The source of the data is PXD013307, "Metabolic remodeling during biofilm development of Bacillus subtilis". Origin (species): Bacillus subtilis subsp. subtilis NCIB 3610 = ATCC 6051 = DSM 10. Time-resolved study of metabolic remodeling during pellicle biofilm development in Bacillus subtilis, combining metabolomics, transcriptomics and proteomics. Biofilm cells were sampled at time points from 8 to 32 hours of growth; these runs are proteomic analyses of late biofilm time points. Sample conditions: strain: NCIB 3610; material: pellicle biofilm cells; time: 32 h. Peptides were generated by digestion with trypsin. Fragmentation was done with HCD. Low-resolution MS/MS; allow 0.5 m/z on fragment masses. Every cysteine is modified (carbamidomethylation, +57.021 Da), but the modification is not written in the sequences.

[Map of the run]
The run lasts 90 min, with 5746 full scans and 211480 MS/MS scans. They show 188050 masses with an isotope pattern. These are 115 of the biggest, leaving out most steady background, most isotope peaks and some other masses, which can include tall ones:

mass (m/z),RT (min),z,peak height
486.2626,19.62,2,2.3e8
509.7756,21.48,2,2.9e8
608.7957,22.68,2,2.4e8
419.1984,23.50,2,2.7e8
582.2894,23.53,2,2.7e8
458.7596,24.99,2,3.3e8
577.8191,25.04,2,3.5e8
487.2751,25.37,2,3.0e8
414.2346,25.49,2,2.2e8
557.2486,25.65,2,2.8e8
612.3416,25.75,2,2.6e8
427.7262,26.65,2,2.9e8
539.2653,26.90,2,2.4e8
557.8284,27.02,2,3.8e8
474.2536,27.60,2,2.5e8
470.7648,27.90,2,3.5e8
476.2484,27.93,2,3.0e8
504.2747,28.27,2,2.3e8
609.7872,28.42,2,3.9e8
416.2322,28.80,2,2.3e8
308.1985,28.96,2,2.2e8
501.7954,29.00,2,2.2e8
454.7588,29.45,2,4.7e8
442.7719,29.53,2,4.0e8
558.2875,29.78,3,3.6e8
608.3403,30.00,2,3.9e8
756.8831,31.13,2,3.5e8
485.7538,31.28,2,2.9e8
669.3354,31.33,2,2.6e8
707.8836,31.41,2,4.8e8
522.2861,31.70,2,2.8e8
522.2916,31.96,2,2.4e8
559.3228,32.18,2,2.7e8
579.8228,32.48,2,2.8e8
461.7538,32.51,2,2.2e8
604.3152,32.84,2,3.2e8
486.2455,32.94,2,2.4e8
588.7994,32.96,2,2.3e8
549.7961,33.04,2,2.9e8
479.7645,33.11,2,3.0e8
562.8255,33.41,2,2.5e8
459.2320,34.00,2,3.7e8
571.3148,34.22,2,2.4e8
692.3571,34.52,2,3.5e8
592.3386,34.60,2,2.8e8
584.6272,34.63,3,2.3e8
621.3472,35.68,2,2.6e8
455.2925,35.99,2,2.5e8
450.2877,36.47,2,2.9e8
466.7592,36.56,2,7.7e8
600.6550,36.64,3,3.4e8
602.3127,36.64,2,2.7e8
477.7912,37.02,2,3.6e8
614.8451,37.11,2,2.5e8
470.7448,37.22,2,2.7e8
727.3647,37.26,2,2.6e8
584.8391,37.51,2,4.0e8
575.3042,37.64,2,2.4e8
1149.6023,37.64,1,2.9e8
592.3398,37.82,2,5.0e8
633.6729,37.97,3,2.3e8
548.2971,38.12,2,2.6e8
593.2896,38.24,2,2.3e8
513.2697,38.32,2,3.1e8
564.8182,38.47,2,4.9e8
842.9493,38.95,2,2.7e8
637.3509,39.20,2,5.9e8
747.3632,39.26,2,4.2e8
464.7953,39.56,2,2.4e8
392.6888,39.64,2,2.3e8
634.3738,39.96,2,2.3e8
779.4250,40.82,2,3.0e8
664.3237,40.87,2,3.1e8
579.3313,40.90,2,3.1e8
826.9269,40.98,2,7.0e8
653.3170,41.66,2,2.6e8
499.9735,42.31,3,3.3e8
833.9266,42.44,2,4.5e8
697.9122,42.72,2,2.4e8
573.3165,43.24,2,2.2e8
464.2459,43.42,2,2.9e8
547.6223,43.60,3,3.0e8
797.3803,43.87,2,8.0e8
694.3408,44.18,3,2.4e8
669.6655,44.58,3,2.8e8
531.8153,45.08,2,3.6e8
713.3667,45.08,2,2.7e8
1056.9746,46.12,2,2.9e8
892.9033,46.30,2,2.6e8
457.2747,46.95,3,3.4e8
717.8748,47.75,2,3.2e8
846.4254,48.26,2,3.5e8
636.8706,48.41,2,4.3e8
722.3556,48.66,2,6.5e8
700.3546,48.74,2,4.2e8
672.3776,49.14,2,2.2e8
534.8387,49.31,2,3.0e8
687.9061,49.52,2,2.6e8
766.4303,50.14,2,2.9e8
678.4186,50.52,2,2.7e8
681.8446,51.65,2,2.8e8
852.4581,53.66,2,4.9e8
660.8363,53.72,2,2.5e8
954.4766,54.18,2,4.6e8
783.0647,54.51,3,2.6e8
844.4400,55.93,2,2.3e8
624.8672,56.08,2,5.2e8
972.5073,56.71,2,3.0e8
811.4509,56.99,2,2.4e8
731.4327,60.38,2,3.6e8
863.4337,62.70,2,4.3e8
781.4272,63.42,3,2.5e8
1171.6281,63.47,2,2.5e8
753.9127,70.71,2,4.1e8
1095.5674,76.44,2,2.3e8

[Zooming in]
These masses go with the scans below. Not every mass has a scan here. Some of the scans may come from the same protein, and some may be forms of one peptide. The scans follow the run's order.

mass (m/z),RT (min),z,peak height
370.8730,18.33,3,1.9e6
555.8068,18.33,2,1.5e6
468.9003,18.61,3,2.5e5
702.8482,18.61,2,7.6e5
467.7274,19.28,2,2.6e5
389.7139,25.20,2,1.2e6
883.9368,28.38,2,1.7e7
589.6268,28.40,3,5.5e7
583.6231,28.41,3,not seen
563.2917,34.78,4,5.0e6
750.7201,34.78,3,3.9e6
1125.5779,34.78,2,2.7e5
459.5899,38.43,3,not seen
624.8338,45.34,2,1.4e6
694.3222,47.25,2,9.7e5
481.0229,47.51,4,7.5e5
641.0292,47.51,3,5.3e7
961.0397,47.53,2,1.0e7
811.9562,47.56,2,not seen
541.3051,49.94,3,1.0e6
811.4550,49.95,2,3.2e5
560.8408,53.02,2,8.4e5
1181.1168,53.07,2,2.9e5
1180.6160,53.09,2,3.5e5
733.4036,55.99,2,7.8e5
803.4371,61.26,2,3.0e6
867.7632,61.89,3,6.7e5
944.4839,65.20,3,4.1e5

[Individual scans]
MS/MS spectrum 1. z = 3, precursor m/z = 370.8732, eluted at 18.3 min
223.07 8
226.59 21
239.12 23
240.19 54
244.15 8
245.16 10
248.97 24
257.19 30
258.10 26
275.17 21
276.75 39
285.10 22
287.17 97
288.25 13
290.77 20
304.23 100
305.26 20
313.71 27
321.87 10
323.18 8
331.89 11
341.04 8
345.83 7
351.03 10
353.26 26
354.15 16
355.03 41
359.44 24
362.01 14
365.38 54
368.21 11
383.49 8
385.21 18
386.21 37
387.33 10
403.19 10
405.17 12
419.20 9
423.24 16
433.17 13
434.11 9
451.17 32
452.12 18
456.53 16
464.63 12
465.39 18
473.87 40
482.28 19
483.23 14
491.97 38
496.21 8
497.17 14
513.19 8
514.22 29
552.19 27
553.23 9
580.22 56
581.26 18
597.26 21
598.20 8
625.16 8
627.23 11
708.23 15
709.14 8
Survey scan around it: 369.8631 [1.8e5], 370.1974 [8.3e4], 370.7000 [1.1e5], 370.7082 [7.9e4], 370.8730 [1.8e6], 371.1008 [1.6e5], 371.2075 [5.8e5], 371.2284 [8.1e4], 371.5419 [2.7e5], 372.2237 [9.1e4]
Matched peaks: 275.17 y2, 403.19 y3, 482.28 y7²⁺, 304.23 b2, 451.17 b3, 580.22 b4, 290.77 b4²⁺, 708.23 b5, 355.03 b5²⁺, 433.17 b3-H2O, 345.83 b5-H2O²⁺, 423.24 a3, 581.26 b4+i, 709.14 b5+i
Likeliest peptide: FRFEQQKK - high, 98%
From: Translation initiation factor IF-3 (infC, P55872)

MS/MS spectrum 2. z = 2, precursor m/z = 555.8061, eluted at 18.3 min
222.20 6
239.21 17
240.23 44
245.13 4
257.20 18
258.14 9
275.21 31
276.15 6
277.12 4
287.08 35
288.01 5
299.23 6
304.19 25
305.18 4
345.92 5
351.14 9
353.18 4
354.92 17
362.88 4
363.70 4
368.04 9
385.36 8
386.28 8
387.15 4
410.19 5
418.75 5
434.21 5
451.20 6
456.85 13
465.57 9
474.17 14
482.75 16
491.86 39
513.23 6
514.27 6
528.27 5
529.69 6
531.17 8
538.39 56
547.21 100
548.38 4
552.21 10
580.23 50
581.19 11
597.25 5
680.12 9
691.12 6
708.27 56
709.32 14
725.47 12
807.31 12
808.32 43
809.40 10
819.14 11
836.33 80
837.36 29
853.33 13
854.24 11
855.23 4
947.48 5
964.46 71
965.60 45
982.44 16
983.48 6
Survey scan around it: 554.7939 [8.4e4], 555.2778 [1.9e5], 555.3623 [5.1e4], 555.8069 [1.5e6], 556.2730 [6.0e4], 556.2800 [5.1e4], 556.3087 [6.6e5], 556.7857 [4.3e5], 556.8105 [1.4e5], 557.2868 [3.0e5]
Same neutral mass as scan 1, at another charge and at about the same time. The peaks in common include that scan's b2, b3, b4, b5 and y2.
Matched peaks: 275.21 y2, 807.31 y6, 304.19 b2, 451.20 b3, 580.23 b4, 708.27 b5, 836.33 b6, 964.46 b7, 257.20 y2-H2O, 386.28 y3-NH3, 513.23 y4-H2O, 287.08 b2-NH3, 434.21 b3-NH3, 947.48 b7-NH3, 552.21 a4, 482.75 b7²⁺ or y7²⁺, 547.21 precursor-H2O²⁺, 581.19 b4+i, 709.32 b5+i, 837.36 b6+i, 965.60 b7+i
Likeliest peptide: FRFEQQKK - high, 99%
From: Translation initiation factor IF-3 (infC, P55872)

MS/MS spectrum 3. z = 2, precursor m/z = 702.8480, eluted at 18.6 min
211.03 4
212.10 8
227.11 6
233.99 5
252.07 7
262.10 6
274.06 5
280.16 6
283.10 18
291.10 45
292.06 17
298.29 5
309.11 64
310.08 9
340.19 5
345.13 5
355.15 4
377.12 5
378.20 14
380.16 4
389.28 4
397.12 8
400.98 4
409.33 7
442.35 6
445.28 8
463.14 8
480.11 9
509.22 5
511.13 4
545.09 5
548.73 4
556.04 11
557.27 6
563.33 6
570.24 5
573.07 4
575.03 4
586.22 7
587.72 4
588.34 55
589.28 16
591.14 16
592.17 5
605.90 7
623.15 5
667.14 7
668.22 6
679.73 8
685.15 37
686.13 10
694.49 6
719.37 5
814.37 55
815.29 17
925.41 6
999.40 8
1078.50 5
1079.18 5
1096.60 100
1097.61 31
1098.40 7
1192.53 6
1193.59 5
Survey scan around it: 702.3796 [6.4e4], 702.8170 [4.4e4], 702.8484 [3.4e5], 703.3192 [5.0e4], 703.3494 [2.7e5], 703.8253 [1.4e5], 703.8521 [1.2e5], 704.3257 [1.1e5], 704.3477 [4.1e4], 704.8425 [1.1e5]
Matched peaks: 233.99 y2, 291.10 y3, 378.20 y4, 588.34 y6, 814.37 y8, 999.40 y10, 1096.60 y11, 605.90 y12²⁺, 309.11 b3, 463.14 b5, 591.14 b6, 274.06 y3-NH3, 570.24 y6-H2O, 925.41 y9-NH3, 1078.50 y11-H2O, 1192.53 y12-H2O, 389.28 b4-NH3, 445.28 b5-H2O, 573.07 b6-H2O, 563.33 a6, 589.28 y6+i, 592.17 b6+i, 815.29 y8+i, 1097.61 y11+i
Likeliest peptide: GHNPGQPEPLSGSK - high, 99%
From: Small, acid-soluble spore protein P (sspP, P71032)

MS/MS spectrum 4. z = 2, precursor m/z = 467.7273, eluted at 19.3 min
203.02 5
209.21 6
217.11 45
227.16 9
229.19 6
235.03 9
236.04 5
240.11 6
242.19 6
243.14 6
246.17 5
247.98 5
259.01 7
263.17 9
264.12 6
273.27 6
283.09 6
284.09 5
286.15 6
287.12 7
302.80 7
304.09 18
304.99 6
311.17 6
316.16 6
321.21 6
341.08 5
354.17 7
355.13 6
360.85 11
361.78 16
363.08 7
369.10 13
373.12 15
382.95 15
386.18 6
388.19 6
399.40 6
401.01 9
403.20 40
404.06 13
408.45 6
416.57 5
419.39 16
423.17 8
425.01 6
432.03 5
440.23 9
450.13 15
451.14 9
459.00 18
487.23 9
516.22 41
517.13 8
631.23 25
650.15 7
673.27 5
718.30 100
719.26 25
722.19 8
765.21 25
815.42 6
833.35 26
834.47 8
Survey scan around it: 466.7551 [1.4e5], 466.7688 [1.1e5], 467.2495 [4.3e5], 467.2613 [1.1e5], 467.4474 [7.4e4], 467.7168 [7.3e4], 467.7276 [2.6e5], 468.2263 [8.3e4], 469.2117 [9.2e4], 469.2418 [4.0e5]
Matched peaks: 403.20 y3, 516.22 y4, 718.30 y6, 833.35 y7, 217.11 b2, 386.18 y3-NH3, 815.42 y7-H2O, 401.01 b4-H2O, 304.09 b3 or y2, 631.23 b6 or y5, 459.00 precursor-H2O²⁺, 404.06 y3+i, 517.13 y4+i, 719.26 y6+i, 834.47 y7+i
Likeliest peptide: TDSDIVER - high, 99%
From: 14.7 kDa ribonuclease H-like protein (rnhA, P54162)

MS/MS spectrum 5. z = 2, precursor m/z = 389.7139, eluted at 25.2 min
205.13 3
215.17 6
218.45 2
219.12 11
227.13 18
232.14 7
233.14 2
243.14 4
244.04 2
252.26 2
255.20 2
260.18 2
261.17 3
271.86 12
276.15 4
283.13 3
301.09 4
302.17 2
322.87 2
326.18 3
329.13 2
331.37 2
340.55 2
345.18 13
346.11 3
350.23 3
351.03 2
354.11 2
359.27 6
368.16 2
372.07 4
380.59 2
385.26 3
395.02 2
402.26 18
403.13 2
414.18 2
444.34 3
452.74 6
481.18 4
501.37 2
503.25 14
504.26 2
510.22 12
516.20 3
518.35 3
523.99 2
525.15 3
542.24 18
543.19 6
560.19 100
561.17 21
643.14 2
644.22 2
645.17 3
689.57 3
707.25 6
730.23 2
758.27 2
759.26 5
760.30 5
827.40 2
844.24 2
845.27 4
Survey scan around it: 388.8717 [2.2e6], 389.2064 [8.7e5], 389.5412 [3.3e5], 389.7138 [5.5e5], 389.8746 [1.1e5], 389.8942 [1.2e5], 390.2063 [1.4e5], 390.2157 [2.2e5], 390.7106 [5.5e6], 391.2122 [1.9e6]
Matched peaks: 232.14 y2, 345.18 y3, 402.26 y4, 503.25 y5, 560.19 y6, 219.12 b2, 276.15 b3, 215.17 y2-NH3, 385.26 y4-NH3, 542.24 y6-H2O, 271.86 y6-H2O²⁺, 403.13 y4+i, 504.26 y5+i, 561.17 y6+i
Likeliest peptide: AFGTGIGR - high, 99%
From: Holo-[acyl-carrier-protein] synthase (acpS, P96618)

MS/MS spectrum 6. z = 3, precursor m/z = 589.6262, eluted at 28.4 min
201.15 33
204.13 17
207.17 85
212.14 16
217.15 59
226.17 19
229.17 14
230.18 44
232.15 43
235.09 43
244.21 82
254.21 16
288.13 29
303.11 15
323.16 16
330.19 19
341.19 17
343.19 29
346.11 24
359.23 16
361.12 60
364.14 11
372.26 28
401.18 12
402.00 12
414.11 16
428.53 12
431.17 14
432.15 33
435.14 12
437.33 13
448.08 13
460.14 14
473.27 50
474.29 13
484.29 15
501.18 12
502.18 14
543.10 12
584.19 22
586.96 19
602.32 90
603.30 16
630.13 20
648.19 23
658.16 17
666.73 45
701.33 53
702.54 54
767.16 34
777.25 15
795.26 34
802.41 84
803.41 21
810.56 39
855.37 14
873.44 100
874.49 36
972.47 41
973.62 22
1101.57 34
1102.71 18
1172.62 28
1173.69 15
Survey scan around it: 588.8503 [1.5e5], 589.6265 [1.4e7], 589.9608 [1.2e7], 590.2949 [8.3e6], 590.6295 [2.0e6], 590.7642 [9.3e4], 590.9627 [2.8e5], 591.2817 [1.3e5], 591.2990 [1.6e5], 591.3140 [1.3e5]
Matched peaks: 244.21 y2, 372.26 y3, 473.27 y4, 602.32 y5, 701.33 y6, 802.41 y7, 873.44 y8, 437.33 y8²⁺, 972.47 y9, 1101.57 y10, 1172.62 y11, 586.96 y11²⁺, 666.73 y12²⁺, 702.54 y13²⁺, 767.16 y14²⁺, 810.56 y15²⁺, 235.09 b2, 364.14 b3, 435.14 b4, 795.26 b7, 226.17 y2-H2O, 346.11 b3-H2O, 777.25 b7-H2O, 207.17 a2, 648.19 b6-H2O or b12²⁺, 474.29 y4+i, 603.30 y5+i, 803.41 y7+i, 874.49 y8+i, 973.62 y9+i, 1102.71 y10+i, 1173.69 y11+i
Likeliest peptide: FSEACAEVATVETKPK - high, 99%
From: Translation initiation factor IF-3 (infC, P55872)

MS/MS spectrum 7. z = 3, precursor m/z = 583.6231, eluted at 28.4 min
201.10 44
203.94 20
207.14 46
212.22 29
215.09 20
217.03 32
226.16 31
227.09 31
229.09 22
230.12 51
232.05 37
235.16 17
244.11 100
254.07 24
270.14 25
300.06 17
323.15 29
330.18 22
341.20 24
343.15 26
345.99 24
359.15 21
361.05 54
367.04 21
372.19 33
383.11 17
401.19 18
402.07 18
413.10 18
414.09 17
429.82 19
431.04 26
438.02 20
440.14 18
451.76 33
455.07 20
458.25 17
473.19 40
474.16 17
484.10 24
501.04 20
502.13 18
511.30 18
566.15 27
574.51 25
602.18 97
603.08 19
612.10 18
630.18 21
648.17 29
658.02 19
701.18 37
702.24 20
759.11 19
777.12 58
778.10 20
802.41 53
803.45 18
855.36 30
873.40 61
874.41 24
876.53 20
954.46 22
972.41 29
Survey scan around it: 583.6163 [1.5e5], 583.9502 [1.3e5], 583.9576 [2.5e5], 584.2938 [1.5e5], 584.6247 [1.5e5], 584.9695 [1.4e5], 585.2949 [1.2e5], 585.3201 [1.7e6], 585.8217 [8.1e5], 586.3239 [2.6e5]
Matched peaks: 244.11 y2, 372.19 y3, 473.19 y4, 602.18 y5, 701.18 y6, 802.41 y7, 873.40 y8, 972.41 y9, 345.99 b3, 648.17 b6, 777.12 b7, 217.03 b2-H2O, 207.14 a2, 603.08 y5+i, 778.10 b7+i, 803.45 y7+i, 874.41 y8+i
Likeliest peptide: FSE[Dehydrated]ACAEVATVETKPK - low, 40% or FS[Dehydrated]EACAEVATVETKPK - very low, 30% or FSEACAE[Dehydrated]VATVETKPK - very low, 15%
The peaks do not settle the modification site.
From: Translation initiation factor IF-3 (infC, P55872)

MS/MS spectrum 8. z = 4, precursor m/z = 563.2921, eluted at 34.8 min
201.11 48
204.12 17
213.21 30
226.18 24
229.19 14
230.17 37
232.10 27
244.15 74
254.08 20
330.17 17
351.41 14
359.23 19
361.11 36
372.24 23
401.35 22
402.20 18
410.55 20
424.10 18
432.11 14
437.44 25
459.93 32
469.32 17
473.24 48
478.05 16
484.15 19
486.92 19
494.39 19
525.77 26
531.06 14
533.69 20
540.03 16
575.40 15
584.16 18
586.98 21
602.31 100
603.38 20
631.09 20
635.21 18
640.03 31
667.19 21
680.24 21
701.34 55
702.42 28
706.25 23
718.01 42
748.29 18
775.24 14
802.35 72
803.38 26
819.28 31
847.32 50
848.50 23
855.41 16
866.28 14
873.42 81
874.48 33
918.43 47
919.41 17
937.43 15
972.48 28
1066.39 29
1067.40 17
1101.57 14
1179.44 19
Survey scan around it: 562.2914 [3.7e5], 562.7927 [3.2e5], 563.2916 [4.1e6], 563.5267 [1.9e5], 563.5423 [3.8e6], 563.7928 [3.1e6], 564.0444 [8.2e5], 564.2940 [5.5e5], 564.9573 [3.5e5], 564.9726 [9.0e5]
Relative to scan 6, this peptide measures about 483.28 Da heavier. Shared peaks include that scan's y4, y5, y6, y7, y8, y9, y10 and y11²⁺. Shifted by that mass: that scan's b3 to 847.32 (b7 here), b4 to 918.43 (b8 here).
Matched peaks: 244.15 y2, 372.24 y3, 473.24 y4, 602.31 y5, 701.34 y6, 802.35 y7, 873.42 y8, 972.48 y9, 486.92 y9²⁺, 1101.57 y10, 586.98 y11²⁺, 718.01 y19³⁺, 213.21 b2, 484.15 b4, 847.32 b7, 424.10 b7²⁺, 918.43 b8, 459.93 b8²⁺, 575.40 b10²⁺, 640.03 b11²⁺, 775.24 b14²⁺, 855.41 y8-H2O, 680.24 b12-H2O²⁺ or y18³⁺, 603.38 y5+i, 803.38 y7+i, 848.50 b7+i, 874.48 y8+i, 919.41 b8+i
Likeliest peptide: VLDRFSEACAEVATVETKPK - high, 99%
From: Translation initiation factor IF-3 (infC, P55872)

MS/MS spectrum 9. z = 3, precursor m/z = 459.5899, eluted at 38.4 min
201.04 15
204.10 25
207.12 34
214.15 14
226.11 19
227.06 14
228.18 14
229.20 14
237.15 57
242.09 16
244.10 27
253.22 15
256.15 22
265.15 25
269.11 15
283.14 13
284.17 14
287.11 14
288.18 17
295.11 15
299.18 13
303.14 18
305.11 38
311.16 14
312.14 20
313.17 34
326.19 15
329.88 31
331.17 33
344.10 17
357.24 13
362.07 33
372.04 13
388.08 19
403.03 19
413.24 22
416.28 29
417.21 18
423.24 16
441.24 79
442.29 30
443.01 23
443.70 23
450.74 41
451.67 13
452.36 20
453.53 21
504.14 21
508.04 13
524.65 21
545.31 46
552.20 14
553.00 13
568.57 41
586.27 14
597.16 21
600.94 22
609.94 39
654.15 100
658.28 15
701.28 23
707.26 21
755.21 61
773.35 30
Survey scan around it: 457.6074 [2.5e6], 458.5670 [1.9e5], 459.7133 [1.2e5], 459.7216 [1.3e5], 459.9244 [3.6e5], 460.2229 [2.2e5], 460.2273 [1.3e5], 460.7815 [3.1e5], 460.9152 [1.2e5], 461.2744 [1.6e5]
Matched peaks: 303.14 y2, 416.28 y3, 545.31 y4, 658.28 y5, 329.88 y5²⁺, 773.35 y6, 568.57 y9²⁺, 242.09 b2, 311.16 b3-H2O, 312.14 b3-NH3, 214.15 a2
Likeliest peptide: QLSFQDIEIRK - high, 99%
From: Holo-[acyl-carrier-protein] synthase (acpS, P96618)

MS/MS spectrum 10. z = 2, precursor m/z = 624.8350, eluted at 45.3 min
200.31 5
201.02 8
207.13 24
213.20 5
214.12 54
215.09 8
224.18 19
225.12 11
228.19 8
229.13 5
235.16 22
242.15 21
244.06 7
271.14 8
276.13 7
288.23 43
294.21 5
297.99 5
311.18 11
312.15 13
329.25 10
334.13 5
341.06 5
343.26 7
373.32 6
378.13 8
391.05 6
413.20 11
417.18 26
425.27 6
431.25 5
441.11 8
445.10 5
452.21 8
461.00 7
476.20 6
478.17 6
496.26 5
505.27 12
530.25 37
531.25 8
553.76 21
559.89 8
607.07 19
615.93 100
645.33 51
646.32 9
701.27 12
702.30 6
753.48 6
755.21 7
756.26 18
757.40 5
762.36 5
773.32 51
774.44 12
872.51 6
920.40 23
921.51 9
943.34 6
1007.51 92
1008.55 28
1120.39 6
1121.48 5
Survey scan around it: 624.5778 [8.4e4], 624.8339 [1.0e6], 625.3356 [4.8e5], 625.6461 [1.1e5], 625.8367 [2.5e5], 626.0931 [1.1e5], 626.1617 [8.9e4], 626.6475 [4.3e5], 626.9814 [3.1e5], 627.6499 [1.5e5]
Against scan 9, this peptide measures about 128.09 Da lighter. The peaks in common include that scan's b2. Moved by the same mass: scan 9's y3 to 288.23 (y2 here), y4 to 417.18 (y3 here), y5 to 530.25 (y4 here), y6 to 645.33 (y5 here).
Matched peaks: 288.23 y2, 417.18 y3, 530.25 y4, 645.33 y5, 773.32 y6, 920.40 y7, 1007.51 y8, 242.15 b2, 329.25 b3, 476.20 b4, 271.14 y2-NH3, 224.18 b2-H2O, 311.18 b3-H2O, 312.15 b3-NH3, 701.27 b6-H2O, 943.34 b8-H2O, 214.12 a2, 615.93 precursor-H2O²⁺, 531.25 y4+i, 646.32 y5+i, 774.44 y6+i, 921.51 y7+i, 1008.55 y8+i
Likeliest peptide: QLSFQDIEIR - high, 99%
From: Holo-[acyl-carrier-protein] synthase (acpS, P96618)

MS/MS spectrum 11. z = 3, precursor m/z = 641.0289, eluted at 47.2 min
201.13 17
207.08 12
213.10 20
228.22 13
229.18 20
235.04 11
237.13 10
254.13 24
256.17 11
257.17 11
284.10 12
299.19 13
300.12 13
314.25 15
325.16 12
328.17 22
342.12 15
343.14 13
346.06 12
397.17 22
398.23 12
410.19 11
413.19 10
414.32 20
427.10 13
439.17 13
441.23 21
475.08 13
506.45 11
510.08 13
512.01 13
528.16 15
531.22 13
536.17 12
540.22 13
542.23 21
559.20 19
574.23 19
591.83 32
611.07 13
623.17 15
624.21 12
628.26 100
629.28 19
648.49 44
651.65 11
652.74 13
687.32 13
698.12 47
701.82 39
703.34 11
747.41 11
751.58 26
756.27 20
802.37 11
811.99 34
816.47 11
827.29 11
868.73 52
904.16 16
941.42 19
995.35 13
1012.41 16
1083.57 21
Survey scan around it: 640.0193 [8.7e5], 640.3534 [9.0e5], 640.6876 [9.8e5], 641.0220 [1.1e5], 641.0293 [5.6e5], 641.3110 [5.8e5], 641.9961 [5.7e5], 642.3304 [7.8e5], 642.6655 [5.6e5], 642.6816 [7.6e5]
Matched peaks: 531.22 y4, 628.26 y5, 756.27 y6, 827.29 y7, 941.42 y8, 1012.41 y9, 1083.57 y10, 542.23 y10²⁺, 591.83 y11²⁺, 648.49 y12²⁺, 698.12 y13²⁺, 811.99 y15²⁺, 868.73 y16²⁺, 299.19 b3, 397.17 b4-NH3, 414.32 y7²⁺ or b4, 629.28 y5+i
Likeliest peptide: ANLDLVLVAANAKPPVCR - high, 99%
From: Translation initiation factor IF-3 (infC, P55872)

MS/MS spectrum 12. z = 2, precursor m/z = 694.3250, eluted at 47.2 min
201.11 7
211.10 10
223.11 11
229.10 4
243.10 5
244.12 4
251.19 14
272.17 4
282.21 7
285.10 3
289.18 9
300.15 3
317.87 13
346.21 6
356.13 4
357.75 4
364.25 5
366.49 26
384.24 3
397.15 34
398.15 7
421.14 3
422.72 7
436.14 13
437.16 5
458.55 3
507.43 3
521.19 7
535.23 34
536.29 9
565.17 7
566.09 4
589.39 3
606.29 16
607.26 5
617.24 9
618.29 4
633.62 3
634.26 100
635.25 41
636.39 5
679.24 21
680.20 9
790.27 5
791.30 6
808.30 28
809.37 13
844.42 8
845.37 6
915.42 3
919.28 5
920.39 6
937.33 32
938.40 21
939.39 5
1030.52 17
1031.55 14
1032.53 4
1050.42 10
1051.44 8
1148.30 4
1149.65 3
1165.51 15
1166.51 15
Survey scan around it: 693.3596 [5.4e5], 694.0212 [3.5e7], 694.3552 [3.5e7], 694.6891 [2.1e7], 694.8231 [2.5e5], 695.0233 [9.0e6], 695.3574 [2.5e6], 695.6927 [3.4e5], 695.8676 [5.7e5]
Matched peaks: 1030.52 y9, 243.10 b2
Likeliest peptide: NKDNEEDGEIPK - fairly high, 90%
From: Uncharacterized protein (SC09_contig8orf00079, A0A0D1I6N6)

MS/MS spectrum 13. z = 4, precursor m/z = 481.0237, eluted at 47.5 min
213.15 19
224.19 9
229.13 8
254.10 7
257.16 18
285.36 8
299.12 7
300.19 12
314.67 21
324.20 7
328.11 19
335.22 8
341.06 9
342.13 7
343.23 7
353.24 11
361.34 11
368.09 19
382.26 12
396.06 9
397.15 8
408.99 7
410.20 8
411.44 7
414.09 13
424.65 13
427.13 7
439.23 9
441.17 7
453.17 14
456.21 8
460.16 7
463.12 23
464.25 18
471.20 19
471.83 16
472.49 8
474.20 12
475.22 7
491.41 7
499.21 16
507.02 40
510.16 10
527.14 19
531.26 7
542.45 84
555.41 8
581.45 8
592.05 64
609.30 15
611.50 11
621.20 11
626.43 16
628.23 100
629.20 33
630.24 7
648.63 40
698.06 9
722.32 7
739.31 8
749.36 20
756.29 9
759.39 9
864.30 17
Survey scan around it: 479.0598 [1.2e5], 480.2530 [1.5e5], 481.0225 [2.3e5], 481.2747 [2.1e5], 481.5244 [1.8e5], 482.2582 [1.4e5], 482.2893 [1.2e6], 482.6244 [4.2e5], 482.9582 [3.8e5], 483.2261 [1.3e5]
Same neutral mass as scan 11, in a different charge state and at about the same time. The peaks in common include scan 11's b3, y4, y5, y6, y10²⁺, y11²⁺, y12²⁺ and y13²⁺.
Matched peaks: 335.22 y2, 531.26 y4, 628.23 y5, 756.29 y6, 507.02 y9²⁺, 542.45 y10²⁺, 592.05 y11²⁺, 648.63 y12²⁺, 698.06 y13²⁺, 299.12 b3, 414.09 b4, 527.14 b5, 626.43 b6, 396.06 b4-H2O, 510.16 b5-NH3, 609.30 b6-NH3, 722.32 b7-NH3, 739.31 b7 or y6-NH3, 629.20 y5+i
Likeliest peptide: ANLDLVLVAANAKPPVCR - high, 99%
From: Translation initiation factor IF-3 (infC, P55872)

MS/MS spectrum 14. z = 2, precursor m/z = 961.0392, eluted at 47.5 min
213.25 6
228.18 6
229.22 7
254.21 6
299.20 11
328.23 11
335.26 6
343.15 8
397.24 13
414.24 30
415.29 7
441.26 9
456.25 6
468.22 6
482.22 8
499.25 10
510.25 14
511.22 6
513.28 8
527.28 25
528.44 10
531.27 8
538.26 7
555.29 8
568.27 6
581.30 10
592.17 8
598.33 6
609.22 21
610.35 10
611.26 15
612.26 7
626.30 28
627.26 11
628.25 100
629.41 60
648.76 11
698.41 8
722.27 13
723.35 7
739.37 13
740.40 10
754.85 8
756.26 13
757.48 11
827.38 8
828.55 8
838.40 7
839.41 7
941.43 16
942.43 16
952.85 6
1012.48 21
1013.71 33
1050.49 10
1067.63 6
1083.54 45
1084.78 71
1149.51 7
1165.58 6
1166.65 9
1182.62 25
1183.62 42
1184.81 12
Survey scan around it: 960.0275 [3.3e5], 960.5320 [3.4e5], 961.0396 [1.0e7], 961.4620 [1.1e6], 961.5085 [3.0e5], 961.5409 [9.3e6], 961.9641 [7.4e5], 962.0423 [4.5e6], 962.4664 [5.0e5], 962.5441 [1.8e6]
Same neutral mass as scan 11, in a different charge state and at about the same time. Shared peaks include that scan's b3, y4, y5, y6, y7, y8, y9 and y10.
Matched peaks: 335.26 y2, 531.27 y4, 628.25 y5, 756.26 y6, 827.38 y7, 941.43 y8, 1012.48 y9, 1083.54 y10, 1182.62 y11, 299.20 b3, 414.24 b4, 527.28 b5, 626.30 b6, 739.37 b7, 838.40 b8, 513.28 y4-H2O, 611.26 y5-NH3, 397.24 b4-NH3, 510.25 b5-NH3, 609.22 b6-NH3, 722.27 b7-NH3, 499.25 a5, 598.33 a6, 415.29 b4+i, 511.22 b5-NH3+i, 528.44 b5+i, 610.35 b6-NH3+i, 612.26 y5-NH3+i, 627.26 b6+i, 723.35 b7-NH3+i
Likeliest peptide: ANLDLVLVAANAKPPVCR - high, 99%
From: Translation initiation factor IF-3 (infC, P55872)

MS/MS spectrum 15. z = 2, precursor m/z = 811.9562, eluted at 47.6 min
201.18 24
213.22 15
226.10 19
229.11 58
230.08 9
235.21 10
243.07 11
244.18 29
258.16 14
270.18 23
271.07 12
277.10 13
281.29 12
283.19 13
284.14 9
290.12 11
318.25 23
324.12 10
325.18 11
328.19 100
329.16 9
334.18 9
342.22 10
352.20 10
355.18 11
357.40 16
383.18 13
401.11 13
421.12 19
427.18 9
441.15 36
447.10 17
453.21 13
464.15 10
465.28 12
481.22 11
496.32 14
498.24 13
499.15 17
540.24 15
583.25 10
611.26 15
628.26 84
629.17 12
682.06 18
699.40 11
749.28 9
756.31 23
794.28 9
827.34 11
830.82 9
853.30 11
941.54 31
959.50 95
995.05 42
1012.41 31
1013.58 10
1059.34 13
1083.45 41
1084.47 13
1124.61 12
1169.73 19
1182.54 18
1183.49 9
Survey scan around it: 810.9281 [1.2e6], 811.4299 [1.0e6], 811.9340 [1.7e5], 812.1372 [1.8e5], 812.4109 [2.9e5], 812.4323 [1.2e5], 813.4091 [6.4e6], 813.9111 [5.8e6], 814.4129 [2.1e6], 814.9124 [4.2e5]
Against scan 14, the neutral mass is about 298.17 Da lighter. Shared peaks include that scan's y5, y6, y7, y8, y9, y10 and y11. Moved by the same mass: that scan's b5 to 229.11 (b2 here), b6 to 328.19 (b3 here), b7 to 441.15 (b4 here), b8 to 540.24 (b5 here).
Matched peaks: 628.26 y5, 756.31 y6, 827.34 y7, 941.54 y8, 1012.41 y9, 1083.45 y10, 1182.54 y11, 229.11 b2, 328.19 b3, 441.15 b4, 540.24 b5, 611.26 b6, 583.25 a6, 629.17 y5+i, 1013.58 y9+i, 1084.47 y10+i, 1183.49 y11+i
Likeliest peptide: DLVLVAANAKPPVCR - high, 99%
From: Translation initiation factor IF-3 (infC, P55872)

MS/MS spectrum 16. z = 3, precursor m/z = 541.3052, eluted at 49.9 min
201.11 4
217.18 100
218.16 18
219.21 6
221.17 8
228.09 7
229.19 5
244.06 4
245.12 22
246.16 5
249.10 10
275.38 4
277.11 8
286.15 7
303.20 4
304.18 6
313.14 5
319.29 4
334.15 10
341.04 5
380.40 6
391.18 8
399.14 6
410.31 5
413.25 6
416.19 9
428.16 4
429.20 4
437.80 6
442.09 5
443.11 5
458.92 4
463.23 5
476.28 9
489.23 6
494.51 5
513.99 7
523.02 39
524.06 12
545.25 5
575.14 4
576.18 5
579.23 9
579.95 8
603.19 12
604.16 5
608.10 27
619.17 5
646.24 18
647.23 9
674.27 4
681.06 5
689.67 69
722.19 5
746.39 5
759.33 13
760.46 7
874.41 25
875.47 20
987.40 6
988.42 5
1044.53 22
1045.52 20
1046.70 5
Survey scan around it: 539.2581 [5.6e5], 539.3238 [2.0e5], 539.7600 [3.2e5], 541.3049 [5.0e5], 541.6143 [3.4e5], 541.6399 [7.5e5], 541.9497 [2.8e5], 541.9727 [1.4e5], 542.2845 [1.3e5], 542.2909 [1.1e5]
Matched peaks: 303.20 y2, 416.19 y3, 545.25 y4, 646.24 y5, 759.33 y6, 874.41 y7, 437.80 y7²⁺, 1044.53 y9, 523.02 y9²⁺, 579.23 y10²⁺, 608.10 y11²⁺, 689.67 y12²⁺, 245.12 b2, 399.14 y3-NH3, 217.18 a2, 647.23 y5+i, 760.46 y6+i
Likeliest peptide: MIYGIGLDITELKR - high, 99%
From: Holo-[acyl-carrier-protein] synthase (acpS, P96618)

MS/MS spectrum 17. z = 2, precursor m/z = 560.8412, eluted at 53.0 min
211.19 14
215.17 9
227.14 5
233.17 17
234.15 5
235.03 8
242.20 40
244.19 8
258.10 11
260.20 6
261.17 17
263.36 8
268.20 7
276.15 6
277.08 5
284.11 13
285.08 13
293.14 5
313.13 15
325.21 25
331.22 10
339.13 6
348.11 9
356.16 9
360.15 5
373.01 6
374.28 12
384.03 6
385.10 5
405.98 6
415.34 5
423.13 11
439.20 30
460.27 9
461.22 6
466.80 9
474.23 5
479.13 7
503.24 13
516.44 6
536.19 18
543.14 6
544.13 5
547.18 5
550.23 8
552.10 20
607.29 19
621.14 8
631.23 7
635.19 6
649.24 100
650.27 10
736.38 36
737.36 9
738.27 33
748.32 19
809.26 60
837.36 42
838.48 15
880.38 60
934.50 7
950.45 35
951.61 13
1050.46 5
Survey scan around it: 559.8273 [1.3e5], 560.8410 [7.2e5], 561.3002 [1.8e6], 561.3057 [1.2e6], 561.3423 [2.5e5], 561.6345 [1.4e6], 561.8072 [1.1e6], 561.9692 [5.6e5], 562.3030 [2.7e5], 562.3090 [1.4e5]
Matched peaks: 423.13 y3, 536.19 y4, 649.24 y5, 325.21 y5²⁺, 736.38 y6, 837.36 y7, 950.45 y8, 284.11 b3, 631.23 y5-H2O, 466.80 y8-H2O²⁺, 650.27 y5+i, 737.36 y6+i, 838.48 y7+i, 951.61 y8+i
Likeliest peptide: AVLTSLITFR - high, 99%
From: Uroporphyrinogen-III synthase (hemD, P21248)

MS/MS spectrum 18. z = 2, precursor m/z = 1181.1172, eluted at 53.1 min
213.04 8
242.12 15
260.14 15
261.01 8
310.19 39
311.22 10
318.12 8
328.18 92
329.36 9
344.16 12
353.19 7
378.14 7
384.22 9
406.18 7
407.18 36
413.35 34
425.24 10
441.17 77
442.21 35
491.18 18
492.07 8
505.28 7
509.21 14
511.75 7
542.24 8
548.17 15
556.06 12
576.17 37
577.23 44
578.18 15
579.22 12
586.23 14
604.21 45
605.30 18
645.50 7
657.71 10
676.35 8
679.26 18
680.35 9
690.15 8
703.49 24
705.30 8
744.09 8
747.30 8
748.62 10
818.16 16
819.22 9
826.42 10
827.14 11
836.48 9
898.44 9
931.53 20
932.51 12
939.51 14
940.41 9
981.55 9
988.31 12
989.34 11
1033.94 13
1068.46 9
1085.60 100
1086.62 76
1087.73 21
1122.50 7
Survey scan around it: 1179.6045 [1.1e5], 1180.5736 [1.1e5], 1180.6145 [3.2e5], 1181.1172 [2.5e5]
Matched peaks: 260.14 y2, 407.18 y3, 577.23 y5, 747.30 y7, 931.53 y9, 1085.60 y11, 328.18 b3, 441.17 b4, 604.21 b5, 242.12 y2-H2O, 586.23 b5-H2O, 578.18 y5+i, 605.30 b5+i, 932.51 y9+i, 1086.62 y11+i
Likeliest peptide: PTEIYVDGASAGNPGPSGIGIFIK via the M+1 peak - high, 98%
From: 14.7 kDa ribonuclease H-like protein (rnhA, P54162)

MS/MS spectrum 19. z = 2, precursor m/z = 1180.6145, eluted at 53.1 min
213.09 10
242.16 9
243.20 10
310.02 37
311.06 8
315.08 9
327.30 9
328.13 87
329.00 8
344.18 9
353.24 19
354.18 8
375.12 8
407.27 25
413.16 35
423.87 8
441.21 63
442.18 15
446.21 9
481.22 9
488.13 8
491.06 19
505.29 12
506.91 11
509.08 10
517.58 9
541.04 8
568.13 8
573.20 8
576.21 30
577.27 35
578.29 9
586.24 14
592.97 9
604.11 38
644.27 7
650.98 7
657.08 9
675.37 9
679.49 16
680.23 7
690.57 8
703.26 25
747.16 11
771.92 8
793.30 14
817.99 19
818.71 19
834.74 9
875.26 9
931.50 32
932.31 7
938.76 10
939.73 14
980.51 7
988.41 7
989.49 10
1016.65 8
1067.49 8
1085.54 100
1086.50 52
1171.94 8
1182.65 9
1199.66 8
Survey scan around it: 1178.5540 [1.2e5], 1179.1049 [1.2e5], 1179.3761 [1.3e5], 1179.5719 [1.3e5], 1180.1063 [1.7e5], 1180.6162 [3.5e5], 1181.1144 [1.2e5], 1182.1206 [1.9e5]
Matched peaks: 407.27 y3, 577.27 y5, 690.57 y6, 747.16 y7, 931.50 y9, 988.41 y10, 1085.54 y11, 1199.66 y12, 771.92 y17²⁺, 328.13 b3, 441.21 b4, 604.11 b5, 703.26 b6, 875.26 b8, 242.16 y2-H2O, 1067.49 y11-H2O, 1182.65 y12-NH3, 310.02 b3-H2O, 586.24 b5-H2O, 413.16 a4, 576.21 a5, 675.37 a6, 442.18 b4+i, 578.29 y5+i, 932.31 y9+i, 1086.50 y11+i
Likeliest peptide: PTEIYVDGASAGNPGPSGIGIFIK - high, 99%
From: 14.7 kDa ribonuclease H-like protein (rnhA, P54162)

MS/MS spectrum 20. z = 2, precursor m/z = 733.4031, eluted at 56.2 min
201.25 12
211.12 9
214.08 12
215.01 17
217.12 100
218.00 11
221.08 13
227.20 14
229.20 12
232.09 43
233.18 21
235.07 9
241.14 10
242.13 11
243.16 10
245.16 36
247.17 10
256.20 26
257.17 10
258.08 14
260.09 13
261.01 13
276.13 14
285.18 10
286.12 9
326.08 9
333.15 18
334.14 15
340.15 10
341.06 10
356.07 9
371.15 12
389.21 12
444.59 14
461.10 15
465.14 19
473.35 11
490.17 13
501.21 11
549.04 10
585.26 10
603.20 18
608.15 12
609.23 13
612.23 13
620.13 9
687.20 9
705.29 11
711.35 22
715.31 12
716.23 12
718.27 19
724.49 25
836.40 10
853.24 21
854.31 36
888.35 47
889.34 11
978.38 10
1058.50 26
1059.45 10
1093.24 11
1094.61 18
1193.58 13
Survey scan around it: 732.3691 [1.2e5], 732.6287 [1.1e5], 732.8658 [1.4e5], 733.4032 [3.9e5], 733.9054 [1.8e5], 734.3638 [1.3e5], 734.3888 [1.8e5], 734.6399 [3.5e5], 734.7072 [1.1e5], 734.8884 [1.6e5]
Against scan 16, the neutral mass is about 156.10 Da lighter. The peaks in common include scan 16's b2. Moved by the same mass: scan 16's y3 to 260.09 (y2 here), y4 to 389.21 (y3 here), y5 to 490.17 (y4 here), y6 to 603.20 (y5 here), y7 to 718.27 (y6 here).
Matched peaks: 260.09 y2, 389.21 y3, 490.17 y4, 603.20 y5, 718.27 y6, 888.35 y8, 501.21 y9²⁺, 1058.50 y10, 245.16 b2, 465.14 b4, 242.13 y2-H2O, 371.15 y3-H2O, 585.26 y5-H2O, 217.12 a2, 724.49 precursor-H2O²⁺, 889.34 y8+i
Likeliest peptide: MIYGIGLDITELK - high, 99%
From: Holo-[acyl-carrier-protein] synthase (acpS, P96618)

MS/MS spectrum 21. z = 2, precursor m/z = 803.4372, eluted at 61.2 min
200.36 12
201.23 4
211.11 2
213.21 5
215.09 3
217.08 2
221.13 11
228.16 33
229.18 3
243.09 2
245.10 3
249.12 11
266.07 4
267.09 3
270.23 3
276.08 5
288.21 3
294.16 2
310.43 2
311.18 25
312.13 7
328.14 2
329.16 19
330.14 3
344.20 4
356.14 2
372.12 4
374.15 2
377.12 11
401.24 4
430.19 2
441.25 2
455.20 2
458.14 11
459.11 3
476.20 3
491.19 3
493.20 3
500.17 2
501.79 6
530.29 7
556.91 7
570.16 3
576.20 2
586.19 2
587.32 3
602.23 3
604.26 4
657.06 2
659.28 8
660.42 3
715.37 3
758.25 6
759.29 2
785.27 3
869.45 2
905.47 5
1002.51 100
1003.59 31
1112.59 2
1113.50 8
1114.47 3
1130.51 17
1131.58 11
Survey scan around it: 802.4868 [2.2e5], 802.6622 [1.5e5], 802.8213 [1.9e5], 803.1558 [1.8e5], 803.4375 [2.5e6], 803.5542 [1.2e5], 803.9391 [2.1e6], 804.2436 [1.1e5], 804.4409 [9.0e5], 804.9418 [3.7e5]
Matched peaks: 288.21 y2, 401.24 y3, 530.29 y4, 659.28 y5, 905.47 y7, 1002.51 y8, 501.79 y8²⁺, 1130.51 y9, 228.16 b2, 329.16 b3, 476.20 b4, 604.26 b5, 270.23 y2-H2O, 1112.59 y9-H2O, 1113.50 y9-NH3, 211.11 b2-NH3, 311.18 b3-H2O, 458.14 b4-H2O, 586.19 b5-H2O, 587.32 b5-NH3, 660.42 y5+i, 1003.59 y8+i, 1114.47 y9-NH3+i, 1131.58 y9+i
Likeliest peptide: NITFQPFVEEIIR - high, 99%
From: 14.7 kDa ribonuclease H-like protein (rnhA, P54162)

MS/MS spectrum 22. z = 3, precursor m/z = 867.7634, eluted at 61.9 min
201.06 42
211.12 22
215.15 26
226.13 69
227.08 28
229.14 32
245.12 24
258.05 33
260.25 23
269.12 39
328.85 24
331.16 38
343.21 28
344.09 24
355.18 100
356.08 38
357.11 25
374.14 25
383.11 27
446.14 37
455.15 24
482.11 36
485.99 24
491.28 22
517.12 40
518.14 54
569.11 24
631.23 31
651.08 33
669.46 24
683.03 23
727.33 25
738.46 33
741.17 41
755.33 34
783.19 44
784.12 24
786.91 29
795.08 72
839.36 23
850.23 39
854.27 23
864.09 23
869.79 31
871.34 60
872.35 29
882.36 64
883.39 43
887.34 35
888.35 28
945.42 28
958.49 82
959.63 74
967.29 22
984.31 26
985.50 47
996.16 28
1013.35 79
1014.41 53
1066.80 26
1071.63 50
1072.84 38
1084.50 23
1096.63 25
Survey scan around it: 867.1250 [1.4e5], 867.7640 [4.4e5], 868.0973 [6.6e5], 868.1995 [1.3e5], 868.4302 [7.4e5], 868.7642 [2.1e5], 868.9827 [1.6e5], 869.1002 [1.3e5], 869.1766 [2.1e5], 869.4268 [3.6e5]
Matched peaks: 260.25 y2, 331.16 y3, 446.14 y4, 517.12 y5, 887.34 y8, 958.49 y9, 1071.63 y10, 795.08 y14²⁺, 967.29 y17²⁺, 269.12 b2, 383.11 b3, 482.11 b4, 569.11 b5, 783.19 b7, 882.36 b8, 1013.35 b9, 784.12 b7+i, 883.39 b8+i, 1014.41 b9+i
Likeliest peptide: MHNVSVDVMPQEYIAEQLADALK - high, 99%
From: Uroporphyrinogen-III synthase (hemD, P21248)

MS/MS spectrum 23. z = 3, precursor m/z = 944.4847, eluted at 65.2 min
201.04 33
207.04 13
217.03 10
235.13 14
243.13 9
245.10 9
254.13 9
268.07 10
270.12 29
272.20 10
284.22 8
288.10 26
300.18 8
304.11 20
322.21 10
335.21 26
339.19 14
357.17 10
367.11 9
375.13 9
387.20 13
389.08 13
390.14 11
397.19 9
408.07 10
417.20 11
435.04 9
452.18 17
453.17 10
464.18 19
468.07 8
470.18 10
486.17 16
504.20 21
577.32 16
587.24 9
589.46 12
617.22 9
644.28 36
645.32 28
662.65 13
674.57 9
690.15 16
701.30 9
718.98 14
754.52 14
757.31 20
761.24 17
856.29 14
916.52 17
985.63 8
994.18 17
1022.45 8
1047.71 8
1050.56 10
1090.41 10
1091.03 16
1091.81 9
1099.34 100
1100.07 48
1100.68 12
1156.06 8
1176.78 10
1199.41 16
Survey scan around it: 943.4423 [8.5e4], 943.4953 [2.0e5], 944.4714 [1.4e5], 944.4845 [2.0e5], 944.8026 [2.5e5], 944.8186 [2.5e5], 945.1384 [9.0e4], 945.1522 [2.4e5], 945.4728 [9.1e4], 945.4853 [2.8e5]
Matched peaks: 335.21 y3, 464.18 y4, 577.32 y5, 761.24 y7, 644.28 y17³⁺, 994.18 y18²⁺, 1050.56 y19²⁺, 1099.34 y20²⁺, 1156.06 y21²⁺, 1199.41 y22²⁺, 201.04 b2, 288.10 b3, 435.04 b4, 270.12 b3-H2O, 417.20 b4-H2O, 504.20 b5-H2O, 617.22 b6-H2O
Likeliest peptide: AESFSIPIGVHTNQEAEFLALIEGMK - fairly high, 90%
From: 14.7 kDa ribonuclease H-like protein (rnhA, P54162)

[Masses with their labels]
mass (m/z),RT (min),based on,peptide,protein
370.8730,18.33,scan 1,FRFEQQKK,infC
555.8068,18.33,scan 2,FRFEQQKK,infC
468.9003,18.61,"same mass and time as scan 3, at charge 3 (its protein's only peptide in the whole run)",GHNPGQPEPLSGSK,sspP (rests on one peptide)
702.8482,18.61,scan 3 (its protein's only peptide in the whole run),GHNPGQPEPLSGSK,sspP (rests on one peptide)
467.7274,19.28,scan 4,TDSDIVER,rnhA
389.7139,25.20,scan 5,AFGTGIGR,acpS
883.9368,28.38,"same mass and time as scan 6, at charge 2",FSEACAEVATVETKPK,infC
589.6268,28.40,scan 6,FSEACAEVATVETKPK,infC
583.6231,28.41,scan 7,FSE[Dehydrated]ACAEVATVETKPK (site uncertain),infC
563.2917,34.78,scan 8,VLDRFSEACAEVATVETKPK,infC
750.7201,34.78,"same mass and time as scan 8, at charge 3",VLDRFSEACAEVATVETKPK,infC
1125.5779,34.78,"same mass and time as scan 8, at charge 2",VLDRFSEACAEVATVETKPK,infC
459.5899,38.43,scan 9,QLSFQDIEIRK,acpS
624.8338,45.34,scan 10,QLSFQDIEIR,acpS
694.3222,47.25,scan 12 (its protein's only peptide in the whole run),NKDNEEDGEIPK,Uncharacterized protein (A0A0D1I6N6) (rests on one peptide)
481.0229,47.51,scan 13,ANLDLVLVAANAKPPVCR,infC
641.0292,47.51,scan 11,ANLDLVLVAANAKPPVCR,infC
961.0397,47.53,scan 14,ANLDLVLVAANAKPPVCR,infC
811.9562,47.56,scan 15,DLVLVAANAKPPVCR,infC
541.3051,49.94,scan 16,MIYGIGLDITELKR,acpS
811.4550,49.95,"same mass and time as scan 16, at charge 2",MIYGIGLDITELKR,acpS
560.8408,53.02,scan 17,AVLTSLITFR,hemD
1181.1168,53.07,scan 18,PTEIYVDGASAGNPGPSGIGIFIK via the M+1 peak,rnhA
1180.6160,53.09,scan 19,PTEIYVDGASAGNPGPSGIGIFIK,rnhA
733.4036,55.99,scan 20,MIYGIGLDITELK,acpS
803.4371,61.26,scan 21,NITFQPFVEEIIR,rnhA
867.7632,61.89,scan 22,MHNVSVDVMPQEYIAEQLADALK,hemD
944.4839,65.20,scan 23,AESFSIPIGVHTNQEAEFLALIEGMK,rnhA

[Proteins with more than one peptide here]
- Scans 1, 2, 6, 7, 8, 11, 13, 14 and 15: 5 peptides of Translation initiation factor IF-3 (infC, P55872). These scans cover residues 42-59, 66-73 and 137-156 of its 173 residues.
- Scans 4, 18, 19, 21 and 23: 4 peptides of 14.7 kDa ribonuclease H-like protein (rnhA, P54162). These scans cover residues 2-25, 30-55, 69-76 and 85-97 of its 132 residues.
- Scans 5, 9, 10, 16 and 20: 5 peptides of Holo-[acyl-carrier-protein] synthase (acpS, P96618). These scans cover residues 1-14 and 63-81 of its 121 residues.
- Scans 17 and 22: 2 peptides of Uroporphyrinogen-III synthase (hemD, P21248). These scans cover residues 35-44 and 106-128 of its 262 residues.